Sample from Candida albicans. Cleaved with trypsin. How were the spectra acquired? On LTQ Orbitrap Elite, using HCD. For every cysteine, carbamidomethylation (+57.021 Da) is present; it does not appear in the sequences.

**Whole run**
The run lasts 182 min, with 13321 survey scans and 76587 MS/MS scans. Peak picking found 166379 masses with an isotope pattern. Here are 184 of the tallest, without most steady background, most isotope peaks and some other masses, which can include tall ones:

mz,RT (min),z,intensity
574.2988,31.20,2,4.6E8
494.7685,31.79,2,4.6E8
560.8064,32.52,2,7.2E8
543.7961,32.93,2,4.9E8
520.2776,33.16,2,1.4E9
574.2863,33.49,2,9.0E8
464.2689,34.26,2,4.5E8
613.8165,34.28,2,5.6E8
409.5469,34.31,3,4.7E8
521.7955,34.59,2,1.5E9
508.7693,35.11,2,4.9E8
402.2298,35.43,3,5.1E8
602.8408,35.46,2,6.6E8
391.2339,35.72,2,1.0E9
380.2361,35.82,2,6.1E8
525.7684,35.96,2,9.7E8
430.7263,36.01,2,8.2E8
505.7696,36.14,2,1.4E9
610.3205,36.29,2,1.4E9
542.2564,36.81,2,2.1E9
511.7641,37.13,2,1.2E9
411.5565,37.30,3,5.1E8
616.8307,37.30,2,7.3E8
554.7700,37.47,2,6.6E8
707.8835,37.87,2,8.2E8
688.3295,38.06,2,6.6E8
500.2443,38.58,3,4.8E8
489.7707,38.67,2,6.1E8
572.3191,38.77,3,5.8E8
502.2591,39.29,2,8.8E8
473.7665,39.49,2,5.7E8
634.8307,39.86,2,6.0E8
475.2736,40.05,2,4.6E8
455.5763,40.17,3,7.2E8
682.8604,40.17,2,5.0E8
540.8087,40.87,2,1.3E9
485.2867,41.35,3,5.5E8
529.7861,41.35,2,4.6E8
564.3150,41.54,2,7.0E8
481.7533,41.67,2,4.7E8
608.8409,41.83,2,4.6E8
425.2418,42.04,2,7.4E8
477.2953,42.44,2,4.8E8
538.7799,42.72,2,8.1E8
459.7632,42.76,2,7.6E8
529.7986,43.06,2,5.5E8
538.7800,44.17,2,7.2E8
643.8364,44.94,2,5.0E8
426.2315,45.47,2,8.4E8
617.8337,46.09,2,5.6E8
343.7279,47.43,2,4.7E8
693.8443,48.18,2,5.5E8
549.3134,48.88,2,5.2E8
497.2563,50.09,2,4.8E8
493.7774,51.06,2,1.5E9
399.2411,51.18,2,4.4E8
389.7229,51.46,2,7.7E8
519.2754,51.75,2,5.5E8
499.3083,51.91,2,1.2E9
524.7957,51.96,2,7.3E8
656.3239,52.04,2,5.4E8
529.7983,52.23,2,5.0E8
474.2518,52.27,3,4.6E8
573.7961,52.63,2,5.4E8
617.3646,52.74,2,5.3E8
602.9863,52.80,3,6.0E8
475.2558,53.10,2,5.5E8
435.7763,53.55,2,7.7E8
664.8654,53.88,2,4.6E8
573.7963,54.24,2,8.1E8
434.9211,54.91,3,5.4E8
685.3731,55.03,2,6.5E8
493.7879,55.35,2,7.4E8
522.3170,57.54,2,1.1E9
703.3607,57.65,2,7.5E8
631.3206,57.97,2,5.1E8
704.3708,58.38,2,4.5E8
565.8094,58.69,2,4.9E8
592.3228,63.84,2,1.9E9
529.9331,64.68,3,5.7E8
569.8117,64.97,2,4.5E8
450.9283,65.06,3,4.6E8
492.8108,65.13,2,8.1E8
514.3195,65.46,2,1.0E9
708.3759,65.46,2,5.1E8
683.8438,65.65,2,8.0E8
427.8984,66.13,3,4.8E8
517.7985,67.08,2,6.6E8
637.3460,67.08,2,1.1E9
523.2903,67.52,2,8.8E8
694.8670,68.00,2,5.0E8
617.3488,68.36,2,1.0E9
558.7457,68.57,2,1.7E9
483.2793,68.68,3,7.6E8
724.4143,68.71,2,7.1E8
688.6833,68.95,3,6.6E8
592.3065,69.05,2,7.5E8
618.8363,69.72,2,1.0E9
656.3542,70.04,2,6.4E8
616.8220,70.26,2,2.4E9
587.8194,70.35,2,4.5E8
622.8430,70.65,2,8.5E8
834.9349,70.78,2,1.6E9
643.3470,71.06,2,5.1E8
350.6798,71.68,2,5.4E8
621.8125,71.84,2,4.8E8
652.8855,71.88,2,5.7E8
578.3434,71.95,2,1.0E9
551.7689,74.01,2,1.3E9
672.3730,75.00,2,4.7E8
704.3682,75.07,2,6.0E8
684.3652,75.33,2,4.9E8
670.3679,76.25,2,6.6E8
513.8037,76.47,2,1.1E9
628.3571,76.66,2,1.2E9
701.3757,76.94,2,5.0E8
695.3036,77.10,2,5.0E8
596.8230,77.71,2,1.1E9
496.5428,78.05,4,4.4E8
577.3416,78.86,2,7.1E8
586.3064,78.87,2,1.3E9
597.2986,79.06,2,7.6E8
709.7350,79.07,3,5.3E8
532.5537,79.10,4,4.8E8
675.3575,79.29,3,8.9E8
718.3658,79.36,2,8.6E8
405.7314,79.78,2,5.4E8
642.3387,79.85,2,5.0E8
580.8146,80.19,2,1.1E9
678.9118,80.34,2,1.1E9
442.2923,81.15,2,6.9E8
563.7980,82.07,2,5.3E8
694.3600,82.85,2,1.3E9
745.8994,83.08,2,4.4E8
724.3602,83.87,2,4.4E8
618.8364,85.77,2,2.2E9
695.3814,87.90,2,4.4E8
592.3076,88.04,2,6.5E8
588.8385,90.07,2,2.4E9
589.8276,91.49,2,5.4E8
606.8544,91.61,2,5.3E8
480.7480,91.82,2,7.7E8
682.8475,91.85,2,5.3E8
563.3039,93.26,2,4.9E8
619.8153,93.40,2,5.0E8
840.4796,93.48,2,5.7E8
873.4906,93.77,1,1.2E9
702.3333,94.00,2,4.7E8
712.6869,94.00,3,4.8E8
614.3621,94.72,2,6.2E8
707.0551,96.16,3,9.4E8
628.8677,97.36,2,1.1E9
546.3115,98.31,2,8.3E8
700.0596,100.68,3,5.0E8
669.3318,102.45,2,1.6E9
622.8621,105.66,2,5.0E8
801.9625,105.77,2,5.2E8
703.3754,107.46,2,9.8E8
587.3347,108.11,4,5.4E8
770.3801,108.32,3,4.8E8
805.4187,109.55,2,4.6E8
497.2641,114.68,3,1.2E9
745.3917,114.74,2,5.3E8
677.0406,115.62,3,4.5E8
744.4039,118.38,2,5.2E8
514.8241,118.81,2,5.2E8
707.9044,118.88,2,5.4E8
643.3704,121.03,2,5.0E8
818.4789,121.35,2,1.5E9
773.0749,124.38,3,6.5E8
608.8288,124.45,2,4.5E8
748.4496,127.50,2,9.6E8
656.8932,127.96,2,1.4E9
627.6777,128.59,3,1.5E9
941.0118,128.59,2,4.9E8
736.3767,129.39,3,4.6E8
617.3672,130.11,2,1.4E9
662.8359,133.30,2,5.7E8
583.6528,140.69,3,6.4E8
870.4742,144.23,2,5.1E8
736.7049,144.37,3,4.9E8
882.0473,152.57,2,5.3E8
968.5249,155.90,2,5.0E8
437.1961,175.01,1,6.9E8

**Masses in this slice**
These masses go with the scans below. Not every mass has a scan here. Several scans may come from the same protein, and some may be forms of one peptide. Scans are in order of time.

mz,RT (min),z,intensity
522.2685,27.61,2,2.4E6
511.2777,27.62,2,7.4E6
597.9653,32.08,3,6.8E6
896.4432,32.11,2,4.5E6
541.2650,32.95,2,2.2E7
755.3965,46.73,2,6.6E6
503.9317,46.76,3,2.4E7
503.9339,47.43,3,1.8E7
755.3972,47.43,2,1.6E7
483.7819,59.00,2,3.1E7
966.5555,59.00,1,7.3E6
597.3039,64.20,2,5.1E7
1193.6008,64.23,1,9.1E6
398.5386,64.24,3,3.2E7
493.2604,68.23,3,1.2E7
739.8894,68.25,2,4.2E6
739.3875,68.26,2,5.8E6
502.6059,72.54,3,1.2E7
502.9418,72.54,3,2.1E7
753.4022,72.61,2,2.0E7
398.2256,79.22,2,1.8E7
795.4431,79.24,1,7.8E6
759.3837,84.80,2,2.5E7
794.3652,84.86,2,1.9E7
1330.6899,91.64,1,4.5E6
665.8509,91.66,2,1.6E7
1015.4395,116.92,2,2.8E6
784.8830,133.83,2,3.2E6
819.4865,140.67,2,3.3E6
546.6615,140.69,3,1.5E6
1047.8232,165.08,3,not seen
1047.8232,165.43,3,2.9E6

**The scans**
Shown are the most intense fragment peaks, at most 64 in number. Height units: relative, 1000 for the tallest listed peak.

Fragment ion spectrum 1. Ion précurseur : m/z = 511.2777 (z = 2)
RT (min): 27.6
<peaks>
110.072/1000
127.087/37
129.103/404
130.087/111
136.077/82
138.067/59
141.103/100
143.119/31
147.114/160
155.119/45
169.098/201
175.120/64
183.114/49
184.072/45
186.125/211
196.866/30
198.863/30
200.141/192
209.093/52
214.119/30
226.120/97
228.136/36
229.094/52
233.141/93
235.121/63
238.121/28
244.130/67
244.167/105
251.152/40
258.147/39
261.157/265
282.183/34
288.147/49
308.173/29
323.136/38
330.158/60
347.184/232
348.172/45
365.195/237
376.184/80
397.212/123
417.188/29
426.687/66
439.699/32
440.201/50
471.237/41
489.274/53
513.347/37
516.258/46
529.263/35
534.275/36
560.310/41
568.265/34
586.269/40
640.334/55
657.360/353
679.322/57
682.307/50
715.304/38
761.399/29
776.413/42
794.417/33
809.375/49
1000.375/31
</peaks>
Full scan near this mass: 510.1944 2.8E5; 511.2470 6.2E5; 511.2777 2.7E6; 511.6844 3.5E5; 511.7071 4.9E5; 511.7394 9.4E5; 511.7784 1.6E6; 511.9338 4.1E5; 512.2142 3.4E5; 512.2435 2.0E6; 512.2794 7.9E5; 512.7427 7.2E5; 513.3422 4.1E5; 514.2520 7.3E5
Candidate peptides:
- NLHPAIDNK, very high, 99%
Matched peaks:
ion	m/z
Imm-H	110.072
y1-H2O+	129.103
y1-NH3+	130.087
internal PA-CO	141.103
y1+	147.114
internal PA	169.098
a2+	200.141
b2+	228.136
internal HP	235.121
y2-NH3+	244.130
internal LH	251.152
y2+	261.157
internal PAI	282.183
b3-H2O+	347.184
b3-NH3+	348.172
b3+	365.195
y3+	376.184
internal PAID	397.212
y4+	489.274
b5-NH3+	516.258
y5+	560.310
y6-NH3+	640.334
y6+	657.360
b7+	761.399
y7-H2O+	776.413
y7+	794.417

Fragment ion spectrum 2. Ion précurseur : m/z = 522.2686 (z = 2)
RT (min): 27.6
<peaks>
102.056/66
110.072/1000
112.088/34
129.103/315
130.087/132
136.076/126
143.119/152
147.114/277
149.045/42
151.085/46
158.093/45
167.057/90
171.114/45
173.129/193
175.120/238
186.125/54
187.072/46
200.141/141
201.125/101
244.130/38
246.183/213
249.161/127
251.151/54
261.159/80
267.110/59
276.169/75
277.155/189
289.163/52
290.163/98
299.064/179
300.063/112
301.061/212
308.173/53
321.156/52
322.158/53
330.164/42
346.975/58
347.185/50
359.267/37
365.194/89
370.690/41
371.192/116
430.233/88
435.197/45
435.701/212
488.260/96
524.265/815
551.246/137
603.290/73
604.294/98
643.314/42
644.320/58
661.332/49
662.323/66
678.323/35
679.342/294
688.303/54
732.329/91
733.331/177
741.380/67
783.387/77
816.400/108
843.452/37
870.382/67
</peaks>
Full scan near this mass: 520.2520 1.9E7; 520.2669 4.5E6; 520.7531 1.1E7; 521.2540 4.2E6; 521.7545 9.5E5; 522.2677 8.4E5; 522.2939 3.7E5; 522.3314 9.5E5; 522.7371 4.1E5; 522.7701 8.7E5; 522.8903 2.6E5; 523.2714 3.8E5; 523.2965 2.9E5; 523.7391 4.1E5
Compared with scan 1, the neutral mass is about 21.98 Da heavier. Recurring here: scan 1's b3+, y1+ and y2+. Moved by the same mass: scan 1's b7+ to 783.387, y6+ to 679.342, y7+ to 816.400.
Candidate peptides:
- NLHPAIDNK and a sodium ion in place of a proton (+21.982 Da), position not fixed by the fragments, high, 90%
Matched peaks:
ion	m/z
Imm-H	110.072
y1-H2O+	129.103
y1-NH3+	130.087
y1+	147.114
a2+	200.141
y2-NH3+	244.130
y2+	261.159
b3-H2O+	347.185
b3+	365.194
y6-H2O+	661.332
y6-NH3+	662.323
y6+	679.342
b7+	783.387
y7+	816.400

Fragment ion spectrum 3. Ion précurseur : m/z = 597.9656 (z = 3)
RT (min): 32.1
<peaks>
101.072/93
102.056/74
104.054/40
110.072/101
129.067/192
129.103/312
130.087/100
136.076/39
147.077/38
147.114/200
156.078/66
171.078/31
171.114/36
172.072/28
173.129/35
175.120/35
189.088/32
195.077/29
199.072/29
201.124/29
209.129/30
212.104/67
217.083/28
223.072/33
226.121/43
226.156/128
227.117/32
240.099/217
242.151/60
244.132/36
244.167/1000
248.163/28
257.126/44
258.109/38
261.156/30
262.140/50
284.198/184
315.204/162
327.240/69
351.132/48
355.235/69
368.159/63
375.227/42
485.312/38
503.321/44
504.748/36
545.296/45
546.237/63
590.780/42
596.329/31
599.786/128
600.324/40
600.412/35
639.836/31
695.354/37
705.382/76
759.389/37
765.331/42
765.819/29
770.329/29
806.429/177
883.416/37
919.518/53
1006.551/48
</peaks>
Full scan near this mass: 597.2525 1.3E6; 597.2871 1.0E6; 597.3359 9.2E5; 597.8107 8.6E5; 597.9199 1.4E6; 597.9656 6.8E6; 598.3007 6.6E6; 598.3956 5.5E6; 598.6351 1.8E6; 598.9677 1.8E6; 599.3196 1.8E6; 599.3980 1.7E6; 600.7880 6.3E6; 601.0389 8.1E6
Candidate peptides:
- EQQQGNTSITSDKLDK, very high, 99%
Matched peaks:
ion	m/z
Imm-Q	101.072
a1+	102.056
y1-H2O+	129.103
y1-NH3+	130.087
y1+	147.114
b2-H2O+	240.099
y2-H2O+	244.132
b2+	258.109
y2+	262.140
b3-H2O+	368.159
y3+	375.227
y4-H2O+	485.312
y4+	503.321
y10-H2O++	545.296
y12++	639.836
y13-NH3++	695.354
y6+	705.382
y14-NH3++	759.389
y7+	806.429
y8+	919.518
y9+	1006.551

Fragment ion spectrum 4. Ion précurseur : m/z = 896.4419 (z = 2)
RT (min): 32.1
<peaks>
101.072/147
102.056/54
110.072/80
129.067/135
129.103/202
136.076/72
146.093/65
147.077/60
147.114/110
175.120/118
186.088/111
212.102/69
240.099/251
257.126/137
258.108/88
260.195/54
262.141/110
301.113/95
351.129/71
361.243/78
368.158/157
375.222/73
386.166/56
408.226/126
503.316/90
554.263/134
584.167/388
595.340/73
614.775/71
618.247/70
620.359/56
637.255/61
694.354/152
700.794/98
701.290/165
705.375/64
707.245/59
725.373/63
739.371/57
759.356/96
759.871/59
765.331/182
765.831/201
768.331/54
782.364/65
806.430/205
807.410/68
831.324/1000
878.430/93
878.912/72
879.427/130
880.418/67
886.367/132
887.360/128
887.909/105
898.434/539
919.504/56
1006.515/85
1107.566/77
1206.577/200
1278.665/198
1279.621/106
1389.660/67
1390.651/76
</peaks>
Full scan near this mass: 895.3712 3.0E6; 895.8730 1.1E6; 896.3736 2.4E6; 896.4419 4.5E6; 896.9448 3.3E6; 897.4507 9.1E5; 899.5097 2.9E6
Same neutral mass as scan 3, in a different charge state and at about the same time. The peaks in common include scan 3's b2+, y1+, y2+, y3+, y4+, y6+, y7+ and y8+.
Candidate peptides:
- EQQQGNTSITSDKLDK, very high, 99%
Matched peaks:
ion	m/z
Imm-Q	101.072
a1+	102.056
y1-H2O+	129.103
y1+	147.114
b2-H2O+	240.099
b2+	258.108
y2+	262.141
b3-H2O+	368.158
y3+	375.222
b3+	386.166
y4+	503.316
y6+	705.375
b7-H2O+	768.331
y7+	806.430
precursor-NH3++	887.909
y8+	919.504
y12+	1278.665
y13-NH3+	1389.660

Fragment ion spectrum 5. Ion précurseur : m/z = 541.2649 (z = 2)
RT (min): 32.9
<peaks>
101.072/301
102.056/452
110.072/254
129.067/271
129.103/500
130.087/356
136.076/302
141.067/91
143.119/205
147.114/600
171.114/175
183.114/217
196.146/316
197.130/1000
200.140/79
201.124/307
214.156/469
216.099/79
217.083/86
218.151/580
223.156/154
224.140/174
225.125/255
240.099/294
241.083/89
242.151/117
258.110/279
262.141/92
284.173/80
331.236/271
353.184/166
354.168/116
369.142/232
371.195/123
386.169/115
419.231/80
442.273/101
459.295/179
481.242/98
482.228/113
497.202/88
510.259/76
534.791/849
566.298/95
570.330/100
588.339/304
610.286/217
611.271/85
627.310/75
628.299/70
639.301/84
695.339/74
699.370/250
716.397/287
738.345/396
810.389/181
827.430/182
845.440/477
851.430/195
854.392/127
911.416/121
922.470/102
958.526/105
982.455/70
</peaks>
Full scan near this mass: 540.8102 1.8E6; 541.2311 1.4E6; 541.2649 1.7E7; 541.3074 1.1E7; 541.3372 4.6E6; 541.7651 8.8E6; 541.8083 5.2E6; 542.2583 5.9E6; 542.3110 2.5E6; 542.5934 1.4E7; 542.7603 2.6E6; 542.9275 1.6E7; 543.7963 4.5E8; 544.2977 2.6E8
Candidate peptides:
- VATDEFGQSK, high, 90%
Matched peaks:
ion	m/z
Imm-Q	101.072
Imm-E	102.056
y1-H2O+	129.103
y1-NH3+	130.087
a2+	143.119
y1+	147.114
b2+	171.114
y4+	419.231
y5+	566.298
y6+	695.339
y8+	911.416
y9+	982.455

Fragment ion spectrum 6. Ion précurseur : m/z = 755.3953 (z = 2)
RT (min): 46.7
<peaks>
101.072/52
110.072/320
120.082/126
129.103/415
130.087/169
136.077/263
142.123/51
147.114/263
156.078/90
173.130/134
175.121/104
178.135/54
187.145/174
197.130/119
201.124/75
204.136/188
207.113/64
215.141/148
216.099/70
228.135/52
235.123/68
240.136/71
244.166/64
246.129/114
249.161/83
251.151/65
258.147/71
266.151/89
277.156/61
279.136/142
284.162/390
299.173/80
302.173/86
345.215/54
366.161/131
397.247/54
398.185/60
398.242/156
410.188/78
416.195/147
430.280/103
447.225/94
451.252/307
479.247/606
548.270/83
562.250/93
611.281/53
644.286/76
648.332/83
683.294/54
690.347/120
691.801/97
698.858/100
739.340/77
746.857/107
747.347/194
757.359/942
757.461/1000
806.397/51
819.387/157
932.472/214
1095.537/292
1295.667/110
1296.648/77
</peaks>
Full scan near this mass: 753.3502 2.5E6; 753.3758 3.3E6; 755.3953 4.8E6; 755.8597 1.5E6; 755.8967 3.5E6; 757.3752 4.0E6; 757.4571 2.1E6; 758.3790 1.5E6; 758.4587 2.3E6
Candidate peptides:
- ITSIYLEKDQDGK, very high, 99%
Matched peaks:
ion	m/z
Imm-Q	101.072
y1-H2O+	129.103
y1-NH3+	130.087
Imm-Y	136.077
y1+	147.114
a2+	187.145
b2-H2O+	197.130
y2+	204.136
b2+	215.141
b3-H2O+	284.162
b3+	302.173
b4-H2O+	397.247
y4+	447.225
y9++	548.270
y5+	562.250
y11++	648.332
y6+	690.347
y12++	698.858
y7+	819.387
y8+	932.472
y9+	1095.537
y11+	1295.667

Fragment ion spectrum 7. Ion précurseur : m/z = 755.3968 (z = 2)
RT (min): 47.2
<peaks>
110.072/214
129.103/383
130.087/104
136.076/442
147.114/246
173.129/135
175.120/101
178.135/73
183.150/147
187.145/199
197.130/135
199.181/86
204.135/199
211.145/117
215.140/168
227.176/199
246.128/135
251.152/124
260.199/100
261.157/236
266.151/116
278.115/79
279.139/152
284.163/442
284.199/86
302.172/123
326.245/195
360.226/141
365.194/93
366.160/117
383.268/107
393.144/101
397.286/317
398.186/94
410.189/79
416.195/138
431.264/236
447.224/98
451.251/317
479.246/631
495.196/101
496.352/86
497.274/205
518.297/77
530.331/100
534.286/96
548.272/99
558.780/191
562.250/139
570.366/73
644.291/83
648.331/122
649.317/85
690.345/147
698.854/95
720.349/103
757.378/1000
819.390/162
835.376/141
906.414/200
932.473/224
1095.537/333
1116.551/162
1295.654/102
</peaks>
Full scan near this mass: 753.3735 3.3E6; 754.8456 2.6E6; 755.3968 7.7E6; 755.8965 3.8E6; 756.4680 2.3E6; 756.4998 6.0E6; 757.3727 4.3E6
The same precursor as scan 6. The peaks in common include scan 6's y6+, y7+, y8+, y9+, y9++, y11+, y11++ and y12++.
Candidate peptides:
- ITSIYLEKDQDGK, very high, 99%
Matched peaks:
ion	m/z
y1-H2O+	129.103
y1-NH3+	130.087
Imm-Y	136.076
y1+	147.114
a2+	187.145
b2-H2O+	197.130
y2+	204.135
b2+	215.140
b3-H2O+	284.163
b3+	302.172
y4+	447.224
y9++	548.272
y5+	562.250
y11++	648.331
y6+	690.345
y12++	698.854
y7+	819.390
y8+	932.473
y9+	1095.537
y11+	1295.654
Another precursor seems to contribute: YNDPLADADACKR (2+), giving y1+ 175.120, b2+ 278.115, b3+ 393.144, y4+ 534.286, y6+ 720.349, y7+ 835.376, y8+ 906.414, y10+ 1116.551

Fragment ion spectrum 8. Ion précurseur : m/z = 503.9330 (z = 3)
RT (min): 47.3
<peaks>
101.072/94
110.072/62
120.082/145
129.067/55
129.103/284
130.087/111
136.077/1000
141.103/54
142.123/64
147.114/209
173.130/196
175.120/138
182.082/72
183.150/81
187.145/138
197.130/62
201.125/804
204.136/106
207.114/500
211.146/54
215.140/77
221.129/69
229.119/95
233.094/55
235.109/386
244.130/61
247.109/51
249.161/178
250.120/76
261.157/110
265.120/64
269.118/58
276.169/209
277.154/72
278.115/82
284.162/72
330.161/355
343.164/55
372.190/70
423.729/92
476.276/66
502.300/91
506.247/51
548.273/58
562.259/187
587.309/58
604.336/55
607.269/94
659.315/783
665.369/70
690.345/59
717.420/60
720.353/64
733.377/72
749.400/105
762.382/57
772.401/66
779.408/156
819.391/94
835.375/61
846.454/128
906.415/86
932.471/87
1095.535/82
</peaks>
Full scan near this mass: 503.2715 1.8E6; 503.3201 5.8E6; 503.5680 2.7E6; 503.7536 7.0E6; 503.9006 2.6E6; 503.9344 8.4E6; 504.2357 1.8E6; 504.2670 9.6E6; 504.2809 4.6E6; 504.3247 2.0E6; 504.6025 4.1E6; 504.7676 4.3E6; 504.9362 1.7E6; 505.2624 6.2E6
The same neutral mass as scan 6, at another charge. Shared peaks include that scan's b2+, y1+, y2+, y6+, y7+, y8+, y9+ and y9++.
Candidate peptides:
- ITSIYLEKDQDGK, very high, 99%
Matched peaks:
ion	m/z
Imm-Q	101.072
y1-H2O+	129.103
y1-NH3+	130.087
Imm-Y	136.077
y1+	147.114
a2+	187.145
b2-H2O+	197.130
y2+	204.136
b2+	215.140
b3-H2O+	284.162
internal KDQ	372.190
y9++	548.273
b10-H2O++	587.309
y6+	690.345
y7+	819.391
y8+	932.471
y9+	1095.535

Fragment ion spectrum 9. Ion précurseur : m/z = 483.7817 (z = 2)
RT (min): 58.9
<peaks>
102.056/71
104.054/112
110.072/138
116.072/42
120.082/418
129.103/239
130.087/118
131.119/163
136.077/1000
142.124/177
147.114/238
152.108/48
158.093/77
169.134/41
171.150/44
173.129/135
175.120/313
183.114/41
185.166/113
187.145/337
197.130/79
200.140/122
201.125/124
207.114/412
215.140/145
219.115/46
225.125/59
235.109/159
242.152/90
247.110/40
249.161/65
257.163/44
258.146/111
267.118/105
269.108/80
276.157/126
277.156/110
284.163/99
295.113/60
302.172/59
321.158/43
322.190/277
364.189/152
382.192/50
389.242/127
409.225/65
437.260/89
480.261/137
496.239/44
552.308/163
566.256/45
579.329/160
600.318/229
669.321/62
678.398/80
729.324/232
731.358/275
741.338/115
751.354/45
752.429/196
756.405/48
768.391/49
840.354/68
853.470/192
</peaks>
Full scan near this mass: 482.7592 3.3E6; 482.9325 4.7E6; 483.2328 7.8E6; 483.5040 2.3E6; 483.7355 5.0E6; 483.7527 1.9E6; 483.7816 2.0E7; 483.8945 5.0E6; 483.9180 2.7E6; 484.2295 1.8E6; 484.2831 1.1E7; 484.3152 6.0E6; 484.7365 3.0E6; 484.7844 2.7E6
Against scan 6, the neutral mass is about 543.23 Da lighter. The peaks in common include scan 6's b2+, b3+ and y1+. Moved by the same mass: that scan's y7+ to 276.157 (y2+ here), y8+ to 389.242 (y3+ here), y9+ to 552.308 (y4+ here), y11+ to 752.429 (y6+ here).
Candidate peptides:
- ITSIYLEK, very high, 99%
Matched peaks:
ion	m/z
Imm-E	102.056
y1-H2O+	129.103
y1-NH3+	130.087
Imm-Y	136.077
y1+	147.114
a2+	187.145
b2-H2O+	197.130
b2+	215.140
y2-H2O+	258.146
y2+	276.157
b3-H2O+	284.163
b3+	302.172
internal SIY	364.189
y3+	389.242
y4+	552.308
y6+	752.429
y7+	853.470
Another precursor seems to contribute: KNPDDVVVVAAYR (3+), giving y1+ 175.120, y4+ 480.261, y5+ 579.329, b6+ 669.321, y6+ 678.398, b7+ 768.391

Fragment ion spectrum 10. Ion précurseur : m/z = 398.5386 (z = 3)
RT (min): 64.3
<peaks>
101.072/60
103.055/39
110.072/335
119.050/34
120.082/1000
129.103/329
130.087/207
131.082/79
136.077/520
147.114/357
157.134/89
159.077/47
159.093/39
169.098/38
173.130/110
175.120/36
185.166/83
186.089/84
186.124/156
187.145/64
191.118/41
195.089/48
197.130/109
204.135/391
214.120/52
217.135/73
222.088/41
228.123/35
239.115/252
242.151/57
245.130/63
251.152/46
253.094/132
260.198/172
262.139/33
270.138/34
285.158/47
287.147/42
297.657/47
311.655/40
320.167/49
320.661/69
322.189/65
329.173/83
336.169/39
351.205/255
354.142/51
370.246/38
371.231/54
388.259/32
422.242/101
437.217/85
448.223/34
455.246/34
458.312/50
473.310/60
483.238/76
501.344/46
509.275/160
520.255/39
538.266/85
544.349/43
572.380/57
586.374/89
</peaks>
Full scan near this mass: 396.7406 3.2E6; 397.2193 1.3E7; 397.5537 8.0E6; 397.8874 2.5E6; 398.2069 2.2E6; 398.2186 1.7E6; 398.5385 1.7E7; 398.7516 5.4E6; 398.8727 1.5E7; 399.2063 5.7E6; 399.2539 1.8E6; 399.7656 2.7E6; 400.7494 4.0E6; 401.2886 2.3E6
Candidate peptides:
- ALHDTFSAFGK, very high, 99%
Matched peaks:
ion	m/z
Imm-H	110.072
Imm-F	120.082
y1-H2O+	129.103
y1-NH3+	130.087
internal SA-CO	131.082
y1+	147.114
a2+	157.134
internal SA	159.077
y2-H2O+	186.124
y2+	204.135
internal LH	251.152
internal HD	253.094
b3+	322.189
y3+	351.205
internal HDT	354.142
y4+	422.242
b4+	437.217
y5+	509.275
b5-H2O+	520.255
b5+	538.266

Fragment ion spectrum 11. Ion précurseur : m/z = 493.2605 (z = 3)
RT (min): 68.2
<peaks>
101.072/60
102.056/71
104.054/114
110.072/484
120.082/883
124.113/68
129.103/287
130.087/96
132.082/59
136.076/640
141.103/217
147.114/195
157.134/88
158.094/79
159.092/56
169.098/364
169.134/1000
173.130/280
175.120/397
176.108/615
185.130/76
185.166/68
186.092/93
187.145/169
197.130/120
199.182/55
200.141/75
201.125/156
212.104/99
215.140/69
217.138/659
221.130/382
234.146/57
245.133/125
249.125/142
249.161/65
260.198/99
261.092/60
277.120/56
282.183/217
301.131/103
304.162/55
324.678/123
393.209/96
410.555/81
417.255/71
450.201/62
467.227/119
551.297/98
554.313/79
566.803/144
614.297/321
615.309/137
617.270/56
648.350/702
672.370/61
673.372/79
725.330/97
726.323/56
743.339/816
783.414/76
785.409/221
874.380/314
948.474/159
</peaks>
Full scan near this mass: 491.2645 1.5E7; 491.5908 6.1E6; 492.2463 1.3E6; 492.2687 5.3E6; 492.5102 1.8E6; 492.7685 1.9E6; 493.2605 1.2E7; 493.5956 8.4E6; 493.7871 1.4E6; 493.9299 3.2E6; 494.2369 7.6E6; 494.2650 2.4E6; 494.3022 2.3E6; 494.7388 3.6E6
Candidate peptides:
- FTPALYHPNVYR, very high, 99%
Matched peaks:
ion	m/z
Imm-H	110.072
Imm-F	120.082
Imm-Y	136.076
y1-NH3+	158.094
y1+	175.120
a2+	221.130
b2+	249.125
internal PAL	282.183
y5++	324.678
y6++	393.209
y10+++	410.555
y4+	551.297
y9++	566.803
y5+	648.350
y6+	785.409
y7+	948.474
Another precursor seems to contribute: LMEFYER (2+), giving b2+ 245.133, y2+ 304.162, y3+ 467.227, y4+ 614.297, y5+ 743.339, y6+ 874.380

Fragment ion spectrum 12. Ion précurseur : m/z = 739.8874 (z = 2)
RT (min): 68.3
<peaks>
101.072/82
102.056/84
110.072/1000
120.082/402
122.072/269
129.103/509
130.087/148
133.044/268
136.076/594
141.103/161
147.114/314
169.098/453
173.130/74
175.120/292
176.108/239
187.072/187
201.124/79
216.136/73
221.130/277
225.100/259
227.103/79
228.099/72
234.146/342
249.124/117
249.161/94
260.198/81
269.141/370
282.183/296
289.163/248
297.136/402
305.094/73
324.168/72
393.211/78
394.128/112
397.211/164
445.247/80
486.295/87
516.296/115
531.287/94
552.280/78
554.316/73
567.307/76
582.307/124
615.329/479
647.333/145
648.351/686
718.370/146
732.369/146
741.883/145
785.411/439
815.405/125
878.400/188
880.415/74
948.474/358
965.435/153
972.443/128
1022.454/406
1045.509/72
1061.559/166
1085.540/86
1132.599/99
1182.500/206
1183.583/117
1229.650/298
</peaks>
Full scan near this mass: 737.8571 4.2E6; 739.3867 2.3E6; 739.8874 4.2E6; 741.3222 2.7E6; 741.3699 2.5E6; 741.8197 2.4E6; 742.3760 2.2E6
Candidate peptides:
- FTPALYHPNVYR selected as M+1, very high, 99%
Matched peaks:
ion	m/z
Imm-H	110.072
Imm-F	120.082
Imm-Y	136.076
y1+	175.120
a2+	221.130
b2+	249.124
internal PAL	282.183
y6++	393.211
internal PALY	445.247
y8++	531.287
internal PALYH	582.307
y10++	615.329
y5+	648.351
y6+	785.411
y7+	948.474
y8+	1061.559
y9+	1132.599
y10+	1229.650

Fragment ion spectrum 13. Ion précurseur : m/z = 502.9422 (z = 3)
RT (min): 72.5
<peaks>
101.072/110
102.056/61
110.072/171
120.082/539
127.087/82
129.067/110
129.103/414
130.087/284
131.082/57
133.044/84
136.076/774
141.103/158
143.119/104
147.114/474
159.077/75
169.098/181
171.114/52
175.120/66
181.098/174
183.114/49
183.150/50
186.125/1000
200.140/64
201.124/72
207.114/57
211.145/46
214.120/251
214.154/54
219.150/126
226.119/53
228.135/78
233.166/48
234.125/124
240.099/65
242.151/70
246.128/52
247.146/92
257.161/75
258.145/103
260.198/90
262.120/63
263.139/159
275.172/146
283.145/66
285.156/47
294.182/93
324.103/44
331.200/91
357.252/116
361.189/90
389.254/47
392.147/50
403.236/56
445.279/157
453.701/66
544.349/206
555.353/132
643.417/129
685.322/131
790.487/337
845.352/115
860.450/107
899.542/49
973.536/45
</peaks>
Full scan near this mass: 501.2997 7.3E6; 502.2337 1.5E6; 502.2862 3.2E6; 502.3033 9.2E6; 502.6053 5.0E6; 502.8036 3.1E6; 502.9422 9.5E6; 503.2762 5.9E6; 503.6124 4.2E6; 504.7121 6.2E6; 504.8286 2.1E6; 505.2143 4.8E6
Candidate peptides:
- TGINFINEDLNKK selected as M+1, moderate, 75%
- other, very low, 25%
Matched peaks:
ion	m/z
Imm-E	102.056
Imm-F	120.082
y1-H2O+	129.103
y1-NH3+	130.087
a2+	131.082
y1+	147.114
b2+	159.077
y3+	389.254
y7+	860.450
y8+	973.536

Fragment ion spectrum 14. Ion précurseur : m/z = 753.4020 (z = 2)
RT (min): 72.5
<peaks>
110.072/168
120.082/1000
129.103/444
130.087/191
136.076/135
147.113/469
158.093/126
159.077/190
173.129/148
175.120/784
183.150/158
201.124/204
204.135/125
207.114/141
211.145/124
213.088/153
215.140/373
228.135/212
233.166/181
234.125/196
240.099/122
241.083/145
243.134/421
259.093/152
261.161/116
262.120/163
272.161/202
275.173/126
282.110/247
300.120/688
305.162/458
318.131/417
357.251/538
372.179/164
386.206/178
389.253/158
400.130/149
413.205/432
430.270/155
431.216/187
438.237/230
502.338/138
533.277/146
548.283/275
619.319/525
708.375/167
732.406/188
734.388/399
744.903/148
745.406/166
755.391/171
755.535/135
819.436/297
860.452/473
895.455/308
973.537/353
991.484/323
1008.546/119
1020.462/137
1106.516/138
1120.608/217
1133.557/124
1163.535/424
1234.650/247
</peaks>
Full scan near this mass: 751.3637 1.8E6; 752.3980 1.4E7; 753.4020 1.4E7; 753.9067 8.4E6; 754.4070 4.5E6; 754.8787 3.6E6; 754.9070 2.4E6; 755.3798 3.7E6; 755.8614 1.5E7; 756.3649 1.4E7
Candidate peptides:
- TGINFINEDLNKK, very high, 99%
Matched peaks:
ion	m/z
Imm-F	120.082
y1-H2O+	129.103
y1-NH3+	130.087
y1+	147.113
b2+	159.077
b3+	272.161
b4+	386.206
y3+	389.253
y4+	502.338
b5+	533.277
y7+	860.452
y8+	973.537
y9+	1120.608
y10+	1234.650

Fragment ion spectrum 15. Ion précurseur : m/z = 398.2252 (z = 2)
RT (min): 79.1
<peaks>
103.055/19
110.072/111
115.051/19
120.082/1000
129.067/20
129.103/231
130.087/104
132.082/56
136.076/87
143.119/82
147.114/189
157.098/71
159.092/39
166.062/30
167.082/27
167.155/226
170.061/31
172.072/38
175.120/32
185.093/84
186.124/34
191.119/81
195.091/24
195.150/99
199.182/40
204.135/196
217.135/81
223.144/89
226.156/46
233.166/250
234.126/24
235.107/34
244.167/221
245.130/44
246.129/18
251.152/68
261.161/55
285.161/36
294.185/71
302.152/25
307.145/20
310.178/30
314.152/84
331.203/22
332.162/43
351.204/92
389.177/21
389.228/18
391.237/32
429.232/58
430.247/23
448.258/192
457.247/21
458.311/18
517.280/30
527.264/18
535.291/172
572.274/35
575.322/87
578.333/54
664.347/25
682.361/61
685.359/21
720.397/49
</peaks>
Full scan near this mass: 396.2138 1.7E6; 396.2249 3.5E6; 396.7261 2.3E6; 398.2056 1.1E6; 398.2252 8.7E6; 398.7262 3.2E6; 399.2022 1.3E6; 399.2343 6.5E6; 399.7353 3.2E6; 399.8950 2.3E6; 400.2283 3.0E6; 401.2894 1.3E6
Candidate peptides:
- LFSPFGK, very high, 99%
Matched peaks:
ion	m/z
Imm-F	120.082
y1-H2O+	129.103
y1-NH3+	130.087
y1+	147.114
internal SP-CO	157.098
internal SP-H2O	167.082
internal SP	185.093
y2-H2O+	186.124
y2+	204.135
internal PF-CO	217.135
a2+	233.166
internal FS	235.107
internal PF	245.130
b2+	261.161
internal PFG	302.152
internal FSP-H2O	314.152
internal FSP	332.162
y3+	351.204
y4-H2O+	430.247
y4+	448.258
y5-H2O+	517.280
y5+	535.291
y6-H2O+	664.347
y6+	682.361

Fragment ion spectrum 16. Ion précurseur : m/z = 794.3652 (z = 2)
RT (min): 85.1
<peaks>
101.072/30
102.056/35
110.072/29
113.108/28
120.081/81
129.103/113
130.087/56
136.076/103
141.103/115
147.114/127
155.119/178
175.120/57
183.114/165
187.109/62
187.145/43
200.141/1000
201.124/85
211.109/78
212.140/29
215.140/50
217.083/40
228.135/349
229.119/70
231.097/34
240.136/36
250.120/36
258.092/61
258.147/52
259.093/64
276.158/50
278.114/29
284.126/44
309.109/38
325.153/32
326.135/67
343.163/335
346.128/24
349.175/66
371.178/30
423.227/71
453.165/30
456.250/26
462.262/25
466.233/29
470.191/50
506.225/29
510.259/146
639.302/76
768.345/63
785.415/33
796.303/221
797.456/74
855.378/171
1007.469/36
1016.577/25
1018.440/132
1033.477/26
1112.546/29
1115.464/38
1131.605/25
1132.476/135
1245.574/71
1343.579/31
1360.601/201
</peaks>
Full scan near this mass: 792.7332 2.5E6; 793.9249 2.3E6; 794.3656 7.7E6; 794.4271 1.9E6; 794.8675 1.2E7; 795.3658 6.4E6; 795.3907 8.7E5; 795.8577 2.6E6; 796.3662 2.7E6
Candidate peptides:
- NIDLNYSEESFEK, very high, 99%
Matched peaks:
ion	m/z
Imm-E	102.056
Imm-F	120.081
y1-H2O+	129.103
y1-NH3+	130.087
Imm-Y	136.076
y1+	147.114
a2+	200.141
internal ID-CO	201.124
b2-NH3+	211.109
internal SE	217.083
b2+	228.135
internal ID	229.119
internal EE-CO	231.097
internal NY-CO	250.120
y2-H2O+	258.147
internal EE	259.093
y2+	276.158
internal NY	278.114
b3-H2O+	325.153
b3-NH3+	326.135
b3+	343.163
internal SEE	346.128
y3+	423.227
b4+	456.250
internal DLNY	506.225
y4+	510.259
y5+	639.302
y6+	768.345
y7+	855.378
y8+	1018.440
y9-NH3+	1115.464
y9+	1132.476
y10+	1245.574
y11-NH3+	1343.579
y11+	1360.601

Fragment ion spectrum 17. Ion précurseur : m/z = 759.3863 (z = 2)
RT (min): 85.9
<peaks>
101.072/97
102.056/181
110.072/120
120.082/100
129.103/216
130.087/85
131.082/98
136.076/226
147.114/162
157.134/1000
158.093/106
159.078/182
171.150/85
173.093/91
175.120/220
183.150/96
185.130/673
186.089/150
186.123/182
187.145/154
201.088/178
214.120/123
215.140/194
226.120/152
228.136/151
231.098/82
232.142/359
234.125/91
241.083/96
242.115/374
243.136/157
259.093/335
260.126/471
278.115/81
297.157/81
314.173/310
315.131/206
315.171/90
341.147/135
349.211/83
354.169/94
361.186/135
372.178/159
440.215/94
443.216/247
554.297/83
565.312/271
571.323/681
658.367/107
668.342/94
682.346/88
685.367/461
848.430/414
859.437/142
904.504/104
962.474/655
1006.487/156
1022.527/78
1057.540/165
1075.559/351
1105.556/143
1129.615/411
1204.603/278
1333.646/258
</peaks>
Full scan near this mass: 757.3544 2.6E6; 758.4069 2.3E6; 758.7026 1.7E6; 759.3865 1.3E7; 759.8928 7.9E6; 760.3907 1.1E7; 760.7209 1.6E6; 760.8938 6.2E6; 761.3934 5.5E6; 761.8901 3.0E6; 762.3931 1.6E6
Candidate peptides:
- AIEELNYNPIEGR, very high, 99%
Matched peaks:
ion	m/z
Imm-E	102.056
Imm-Y	136.076
a2+	157.134
y1-NH3+	158.093
y1+	175.120
b2+	185.130
internal IE-CO	215.140
internal LN	228.136
internal EE-CO	231.098
y2+	232.142
internal EE-H2O	241.083
internal IE	243.136
internal EE	259.093
internal NY	278.115
b3+	314.173
internal IEE-H2O	354.169
y3+	361.186
internal IEE	372.178
b4+	443.216
y5-NH3+	554.297
y5+	571.323
y6-NH3+	668.342
y6+	685.367
y7+	848.430
y8+	962.474
y9-H2O+	1057.540
y9+	1075.559
y10+	1204.603
y11+	1333.646

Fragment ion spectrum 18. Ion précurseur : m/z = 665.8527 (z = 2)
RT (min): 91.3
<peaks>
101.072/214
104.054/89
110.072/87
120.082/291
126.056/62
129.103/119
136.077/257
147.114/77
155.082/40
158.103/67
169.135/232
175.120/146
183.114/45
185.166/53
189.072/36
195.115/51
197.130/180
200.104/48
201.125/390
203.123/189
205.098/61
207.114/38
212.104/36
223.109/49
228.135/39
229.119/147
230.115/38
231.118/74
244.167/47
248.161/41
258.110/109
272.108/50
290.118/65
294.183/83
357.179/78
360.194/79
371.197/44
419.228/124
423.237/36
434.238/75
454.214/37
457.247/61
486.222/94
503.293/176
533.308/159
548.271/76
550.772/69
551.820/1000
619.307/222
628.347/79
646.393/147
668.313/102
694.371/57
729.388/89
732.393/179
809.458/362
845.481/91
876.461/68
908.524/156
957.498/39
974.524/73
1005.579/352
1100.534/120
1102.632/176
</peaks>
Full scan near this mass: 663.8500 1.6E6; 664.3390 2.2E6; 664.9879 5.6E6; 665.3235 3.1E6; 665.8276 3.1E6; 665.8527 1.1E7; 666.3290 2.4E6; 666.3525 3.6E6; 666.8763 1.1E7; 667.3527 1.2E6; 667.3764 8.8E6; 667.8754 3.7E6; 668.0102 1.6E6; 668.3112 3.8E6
Candidate peptides:
- DLQELIAEGNTK, very high, 99%
Matched peaks:
ion	m/z
Imm-Q	101.072
y1-H2O+	129.103
y1+	147.114
a2+	201.125
b2+	229.119
y2+	248.161
internal AEG	258.110
b3+	357.179
internal LQE	371.197
y4+	419.228
b4+	486.222
y5+	548.271
y6+	619.307
y7+	732.393
y8+	845.481
y9-NH3+	957.498
y9+	974.524

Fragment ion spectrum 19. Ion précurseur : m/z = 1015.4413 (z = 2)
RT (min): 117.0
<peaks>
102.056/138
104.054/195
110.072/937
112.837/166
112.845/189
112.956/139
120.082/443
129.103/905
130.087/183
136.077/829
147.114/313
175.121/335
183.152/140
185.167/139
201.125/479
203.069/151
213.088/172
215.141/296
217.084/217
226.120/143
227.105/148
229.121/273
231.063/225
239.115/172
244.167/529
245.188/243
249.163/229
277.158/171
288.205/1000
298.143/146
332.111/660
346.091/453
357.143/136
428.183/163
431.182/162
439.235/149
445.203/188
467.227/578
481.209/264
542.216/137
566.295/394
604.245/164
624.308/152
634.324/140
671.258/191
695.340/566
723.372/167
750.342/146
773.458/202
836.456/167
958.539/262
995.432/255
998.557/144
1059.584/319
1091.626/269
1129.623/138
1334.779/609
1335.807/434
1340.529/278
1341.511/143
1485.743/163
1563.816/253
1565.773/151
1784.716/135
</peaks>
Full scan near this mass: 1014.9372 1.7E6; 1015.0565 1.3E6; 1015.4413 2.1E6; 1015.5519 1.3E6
Candidate peptides:
- MNKDDEYVDDDITDDLI selected as M+1, very low, 35%
- other, moderate, 65%
Matched peaks:
ion	m/z
Imm-E	102.056
Imm-M	104.054
Imm-Y	136.077
y2+	245.188
b5+	604.245
b8+	995.432
b15+	1784.716

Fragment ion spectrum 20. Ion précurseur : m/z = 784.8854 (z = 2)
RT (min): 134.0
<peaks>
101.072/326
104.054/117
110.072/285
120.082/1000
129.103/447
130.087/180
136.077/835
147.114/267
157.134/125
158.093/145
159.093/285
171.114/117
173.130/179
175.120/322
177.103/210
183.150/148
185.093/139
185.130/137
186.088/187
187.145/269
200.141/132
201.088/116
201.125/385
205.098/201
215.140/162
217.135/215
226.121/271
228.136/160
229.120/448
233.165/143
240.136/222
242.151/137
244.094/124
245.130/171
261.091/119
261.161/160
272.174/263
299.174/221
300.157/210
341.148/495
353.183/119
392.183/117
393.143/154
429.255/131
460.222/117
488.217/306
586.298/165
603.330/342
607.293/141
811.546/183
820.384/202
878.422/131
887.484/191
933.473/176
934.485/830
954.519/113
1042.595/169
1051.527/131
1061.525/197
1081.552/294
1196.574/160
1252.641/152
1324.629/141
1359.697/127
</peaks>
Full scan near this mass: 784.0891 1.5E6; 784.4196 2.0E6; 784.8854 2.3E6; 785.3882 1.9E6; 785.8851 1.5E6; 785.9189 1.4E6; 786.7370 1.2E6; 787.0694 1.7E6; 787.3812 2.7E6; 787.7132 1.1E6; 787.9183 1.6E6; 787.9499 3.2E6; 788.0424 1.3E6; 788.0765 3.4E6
Candidate peptides:
- FPQDFPFSPPSFR, very high, 99%
Matched peaks:
ion	m/z
Imm-Q	101.072
Imm-F	120.082
y1-NH3+	158.093
y1+	175.120
a2+	217.135
b2+	245.130
internal PQD	341.148
a4+	460.222
b4+	488.217
y5-NH3+	586.298
y5+	603.330
y8+	934.485
y9+	1081.552
y10+	1196.574
y11+	1324.629

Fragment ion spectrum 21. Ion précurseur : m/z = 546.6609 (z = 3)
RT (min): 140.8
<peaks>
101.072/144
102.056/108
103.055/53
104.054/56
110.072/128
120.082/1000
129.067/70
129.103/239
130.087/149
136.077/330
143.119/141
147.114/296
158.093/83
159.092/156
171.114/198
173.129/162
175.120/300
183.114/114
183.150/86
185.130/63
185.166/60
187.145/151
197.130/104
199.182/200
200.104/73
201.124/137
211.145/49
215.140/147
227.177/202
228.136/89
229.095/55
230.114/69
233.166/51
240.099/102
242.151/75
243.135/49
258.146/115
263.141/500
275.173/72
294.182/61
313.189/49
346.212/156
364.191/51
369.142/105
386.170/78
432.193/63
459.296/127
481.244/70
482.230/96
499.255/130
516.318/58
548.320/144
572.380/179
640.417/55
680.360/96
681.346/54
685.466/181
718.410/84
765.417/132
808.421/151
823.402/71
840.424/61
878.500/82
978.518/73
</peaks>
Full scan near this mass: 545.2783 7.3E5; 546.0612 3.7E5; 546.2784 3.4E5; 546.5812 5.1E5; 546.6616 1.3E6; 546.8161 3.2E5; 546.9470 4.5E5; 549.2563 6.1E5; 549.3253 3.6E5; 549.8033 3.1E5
Candidate peptides:
- QQEIINNLLLLAQK, very high, 99%
Matched peaks:
ion	m/z
a1+	101.072
Imm-E	102.056
y1-H2O+	129.103
y1-NH3+	130.087
y1+	147.114
b2-NH3+	240.099
y2-NH3+	258.146
y2+	275.173
internal LAQ	313.189
y3+	346.212
b3-NH3+	369.142
b3+	386.170
y4+	459.296
b4-H2O+	481.244
b4-NH3+	482.230
b4+	499.255
y5+	572.380
y6+	685.466
b7-NH3+	823.402
b7+	840.424

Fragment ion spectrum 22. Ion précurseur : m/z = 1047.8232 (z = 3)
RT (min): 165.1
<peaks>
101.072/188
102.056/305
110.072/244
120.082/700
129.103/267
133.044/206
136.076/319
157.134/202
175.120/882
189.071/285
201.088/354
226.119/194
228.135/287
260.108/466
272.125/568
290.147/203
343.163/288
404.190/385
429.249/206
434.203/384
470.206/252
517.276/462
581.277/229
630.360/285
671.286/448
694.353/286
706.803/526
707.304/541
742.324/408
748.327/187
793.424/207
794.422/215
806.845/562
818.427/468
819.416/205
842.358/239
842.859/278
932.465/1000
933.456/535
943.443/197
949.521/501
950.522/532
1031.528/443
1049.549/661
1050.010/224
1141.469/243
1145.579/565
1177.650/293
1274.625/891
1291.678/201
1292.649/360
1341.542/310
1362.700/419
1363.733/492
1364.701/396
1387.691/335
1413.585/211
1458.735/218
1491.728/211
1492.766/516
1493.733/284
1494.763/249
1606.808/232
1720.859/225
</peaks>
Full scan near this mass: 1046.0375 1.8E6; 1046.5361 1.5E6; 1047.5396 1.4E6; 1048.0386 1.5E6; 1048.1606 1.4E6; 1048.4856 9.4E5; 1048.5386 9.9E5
Candidate peptides:
- CFGFVHYETAEAAEAAIENVNGMLLNDR, very high, 99%
Matched peaks:
ion	m/z
Imm-E	102.056
Imm-H	110.072
Imm-F	120.082
a1+	133.044
Imm-Y	136.076
y1+	175.120
internal GM	189.071
internal AE	201.088
internal LN	228.135
internal AEA	272.125
y2+	290.147
internal ENV	343.163
y3+	404.190
y4+	517.276
y5+	630.360
b11++	671.286
y12++	694.353
b12++	706.803
b12++ 13C	707.304
b13++	742.324
b6+	748.327
b14++	806.845
y7+	818.427
b15++	842.358
b15++ 13C	842.859
y8+	932.465
y9+	1031.528
b9+	1141.469
y10+	1145.579
y11+	1274.625
b11+	1341.542
y12+	1387.691
y13+	1458.735

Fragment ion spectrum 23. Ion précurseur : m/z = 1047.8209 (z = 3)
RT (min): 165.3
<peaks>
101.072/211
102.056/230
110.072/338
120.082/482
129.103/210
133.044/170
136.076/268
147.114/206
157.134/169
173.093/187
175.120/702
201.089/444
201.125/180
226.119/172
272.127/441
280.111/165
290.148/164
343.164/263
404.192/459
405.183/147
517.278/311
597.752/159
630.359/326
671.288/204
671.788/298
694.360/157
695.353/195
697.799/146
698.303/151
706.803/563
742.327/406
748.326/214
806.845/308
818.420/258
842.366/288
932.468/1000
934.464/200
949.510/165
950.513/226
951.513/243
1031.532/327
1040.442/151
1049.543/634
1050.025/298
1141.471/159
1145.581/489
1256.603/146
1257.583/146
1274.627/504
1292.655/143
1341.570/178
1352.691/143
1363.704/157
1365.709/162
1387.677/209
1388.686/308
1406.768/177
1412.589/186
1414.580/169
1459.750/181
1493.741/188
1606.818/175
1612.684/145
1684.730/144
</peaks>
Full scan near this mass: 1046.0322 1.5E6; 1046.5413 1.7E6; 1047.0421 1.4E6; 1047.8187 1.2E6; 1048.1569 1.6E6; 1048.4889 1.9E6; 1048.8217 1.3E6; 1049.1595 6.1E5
Same precursor as scan 22 and at about the same time. Shared peaks include that scan's y4+, y5+, y7+, y8+, y9+, y10+, y11+ and y12++.
Candidate peptides:
- CFGFVHYETAEAAEAAIENVNGMLLNDR, very high, 99%
Matched peaks:
ion	m/z
Imm-E	102.056
Imm-H	110.072
Imm-F	120.082
a1+	133.044
Imm-Y	136.076
internal TA	173.093
y1+	175.120
internal AE	201.089
internal AEA	272.127
a2+	280.111
y2+	290.148
internal ENV	343.164
y3+	404.192
y4+	517.278
b10-H2O++	597.752
y5+	630.359
b11++	671.288
b11++ 13C	671.788
y12++	694.360
b12-H2O++	697.799
b12-H2O++ 13C	698.303
b12++	706.803
b13++	742.327
b6+	748.326
b14++	806.845
y7+	818.420
b15++	842.366
y8+	932.468
y9+	1031.532
b8+	1040.442
b9+	1141.471
y10+	1145.581
y11-H2O+	1256.603
y11-NH3+	1257.583
y11+	1274.627
b11+	1341.570
b12+	1412.589
b14+	1612.684

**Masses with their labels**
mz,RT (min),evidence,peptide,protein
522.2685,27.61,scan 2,"NLHPAIDNK and a sodium ion in place of a proton (+21.982 Da), position not fixed by the fragments",PAB1
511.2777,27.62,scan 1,NLHPAIDNK,PAB1
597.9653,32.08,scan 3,EQQQGNTSITSDKLDK,Uncharacterized protein (A0A8H6F1S4)
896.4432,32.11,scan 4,EQQQGNTSITSDKLDK,Uncharacterized protein (A0A8H6F1S4)
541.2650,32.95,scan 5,VATDEFGQSK,PAB1
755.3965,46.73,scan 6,ITSIYLEKDQDGK,PAB1
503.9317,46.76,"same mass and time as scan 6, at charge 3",ITSIYLEKDQDGK,PAB1
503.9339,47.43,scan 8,ITSIYLEKDQDGK,PAB1
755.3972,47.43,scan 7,ITSIYLEKDQDGK,PAB1
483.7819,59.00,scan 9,ITSIYLEK,PAB1
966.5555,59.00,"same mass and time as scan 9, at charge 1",ITSIYLEK,PAB1
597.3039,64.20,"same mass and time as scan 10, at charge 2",ALHDTFSAFGK,PAB1
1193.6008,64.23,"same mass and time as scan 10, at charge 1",ALHDTFSAFGK,PAB1
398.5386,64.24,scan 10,ALHDTFSAFGK,PAB1
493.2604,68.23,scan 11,FTPALYHPNVYR,CDC34
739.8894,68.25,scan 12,FTPALYHPNVYR selected as M+1,CDC34
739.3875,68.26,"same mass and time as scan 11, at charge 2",FTPALYHPNVYR,CDC34
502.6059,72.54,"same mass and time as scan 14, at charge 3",TGINFINEDLNKK,Uncharacterized protein (A0A8H6F1S4)
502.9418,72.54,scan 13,TGINFINEDLNKK selected as M+1 (uncertain),"Uncharacterized protein (A0A8H6F1S4), if the peptide is right"
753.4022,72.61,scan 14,TGINFINEDLNKK,Uncharacterized protein (A0A8H6F1S4)
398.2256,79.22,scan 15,LFSPFGK,PAB1
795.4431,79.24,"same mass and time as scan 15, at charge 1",LFSPFGK,PAB1
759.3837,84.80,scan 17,AIEELNYNPIEGR,PAB1
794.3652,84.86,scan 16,NIDLNYSEESFEK,PAB1
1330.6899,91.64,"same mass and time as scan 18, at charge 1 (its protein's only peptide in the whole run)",DLQELIAEGNTK,RPP2B (rests on one peptide)
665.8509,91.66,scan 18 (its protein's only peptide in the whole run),DLQELIAEGNTK,RPP2B (rests on one peptide)
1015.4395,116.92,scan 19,MNKDDEYVDDDITDDLI selected as M+1 (only a guess),"Uncharacterized protein (A0A8H6F1S4), if the peptide is right"
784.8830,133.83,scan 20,FPQDFPFSPPSFR,CDC34
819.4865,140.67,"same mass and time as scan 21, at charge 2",QQEIINNLLLLAQK,Uncharacterized protein (A0A8H6F1S4)
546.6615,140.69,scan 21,QQEIINNLLLLAQK,Uncharacterized protein (A0A8H6F1S4)
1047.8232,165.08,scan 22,CFGFVHYETAEAAEAAIENVNGMLLNDR,PAB1
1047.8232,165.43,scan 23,CFGFVHYETAEAAEAAIENVNGMLLNDR,PAB1

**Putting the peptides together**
- Scans 1, 2, 5, 6, 7, 8, 9, 10, 15, 16, 17, 22 and 23: 9 peptides of Polyadenylate-binding protein, cytoplasmic and nuclear (PAB1, Q5AI15). These scans cover residues 109-121, 146-165, 171-208 and 239-271 of its 629 residues.
- Scans 3, 4, 14 and 21: 3 peptides of Uncharacterized protein (FOB64_004161, A0A8H6F1S4). These scans cover residues 31-60 and 235-247 of its 321 residues. Scans 13 and 19 may belong here too.
- Scans 11, 12 and 20: 2 peptides of SCF E2 ubiquitin-protein ligase catalytic subunit (CDC34, Q5AH09). These scans cover residues 63-87 of its 244 residues.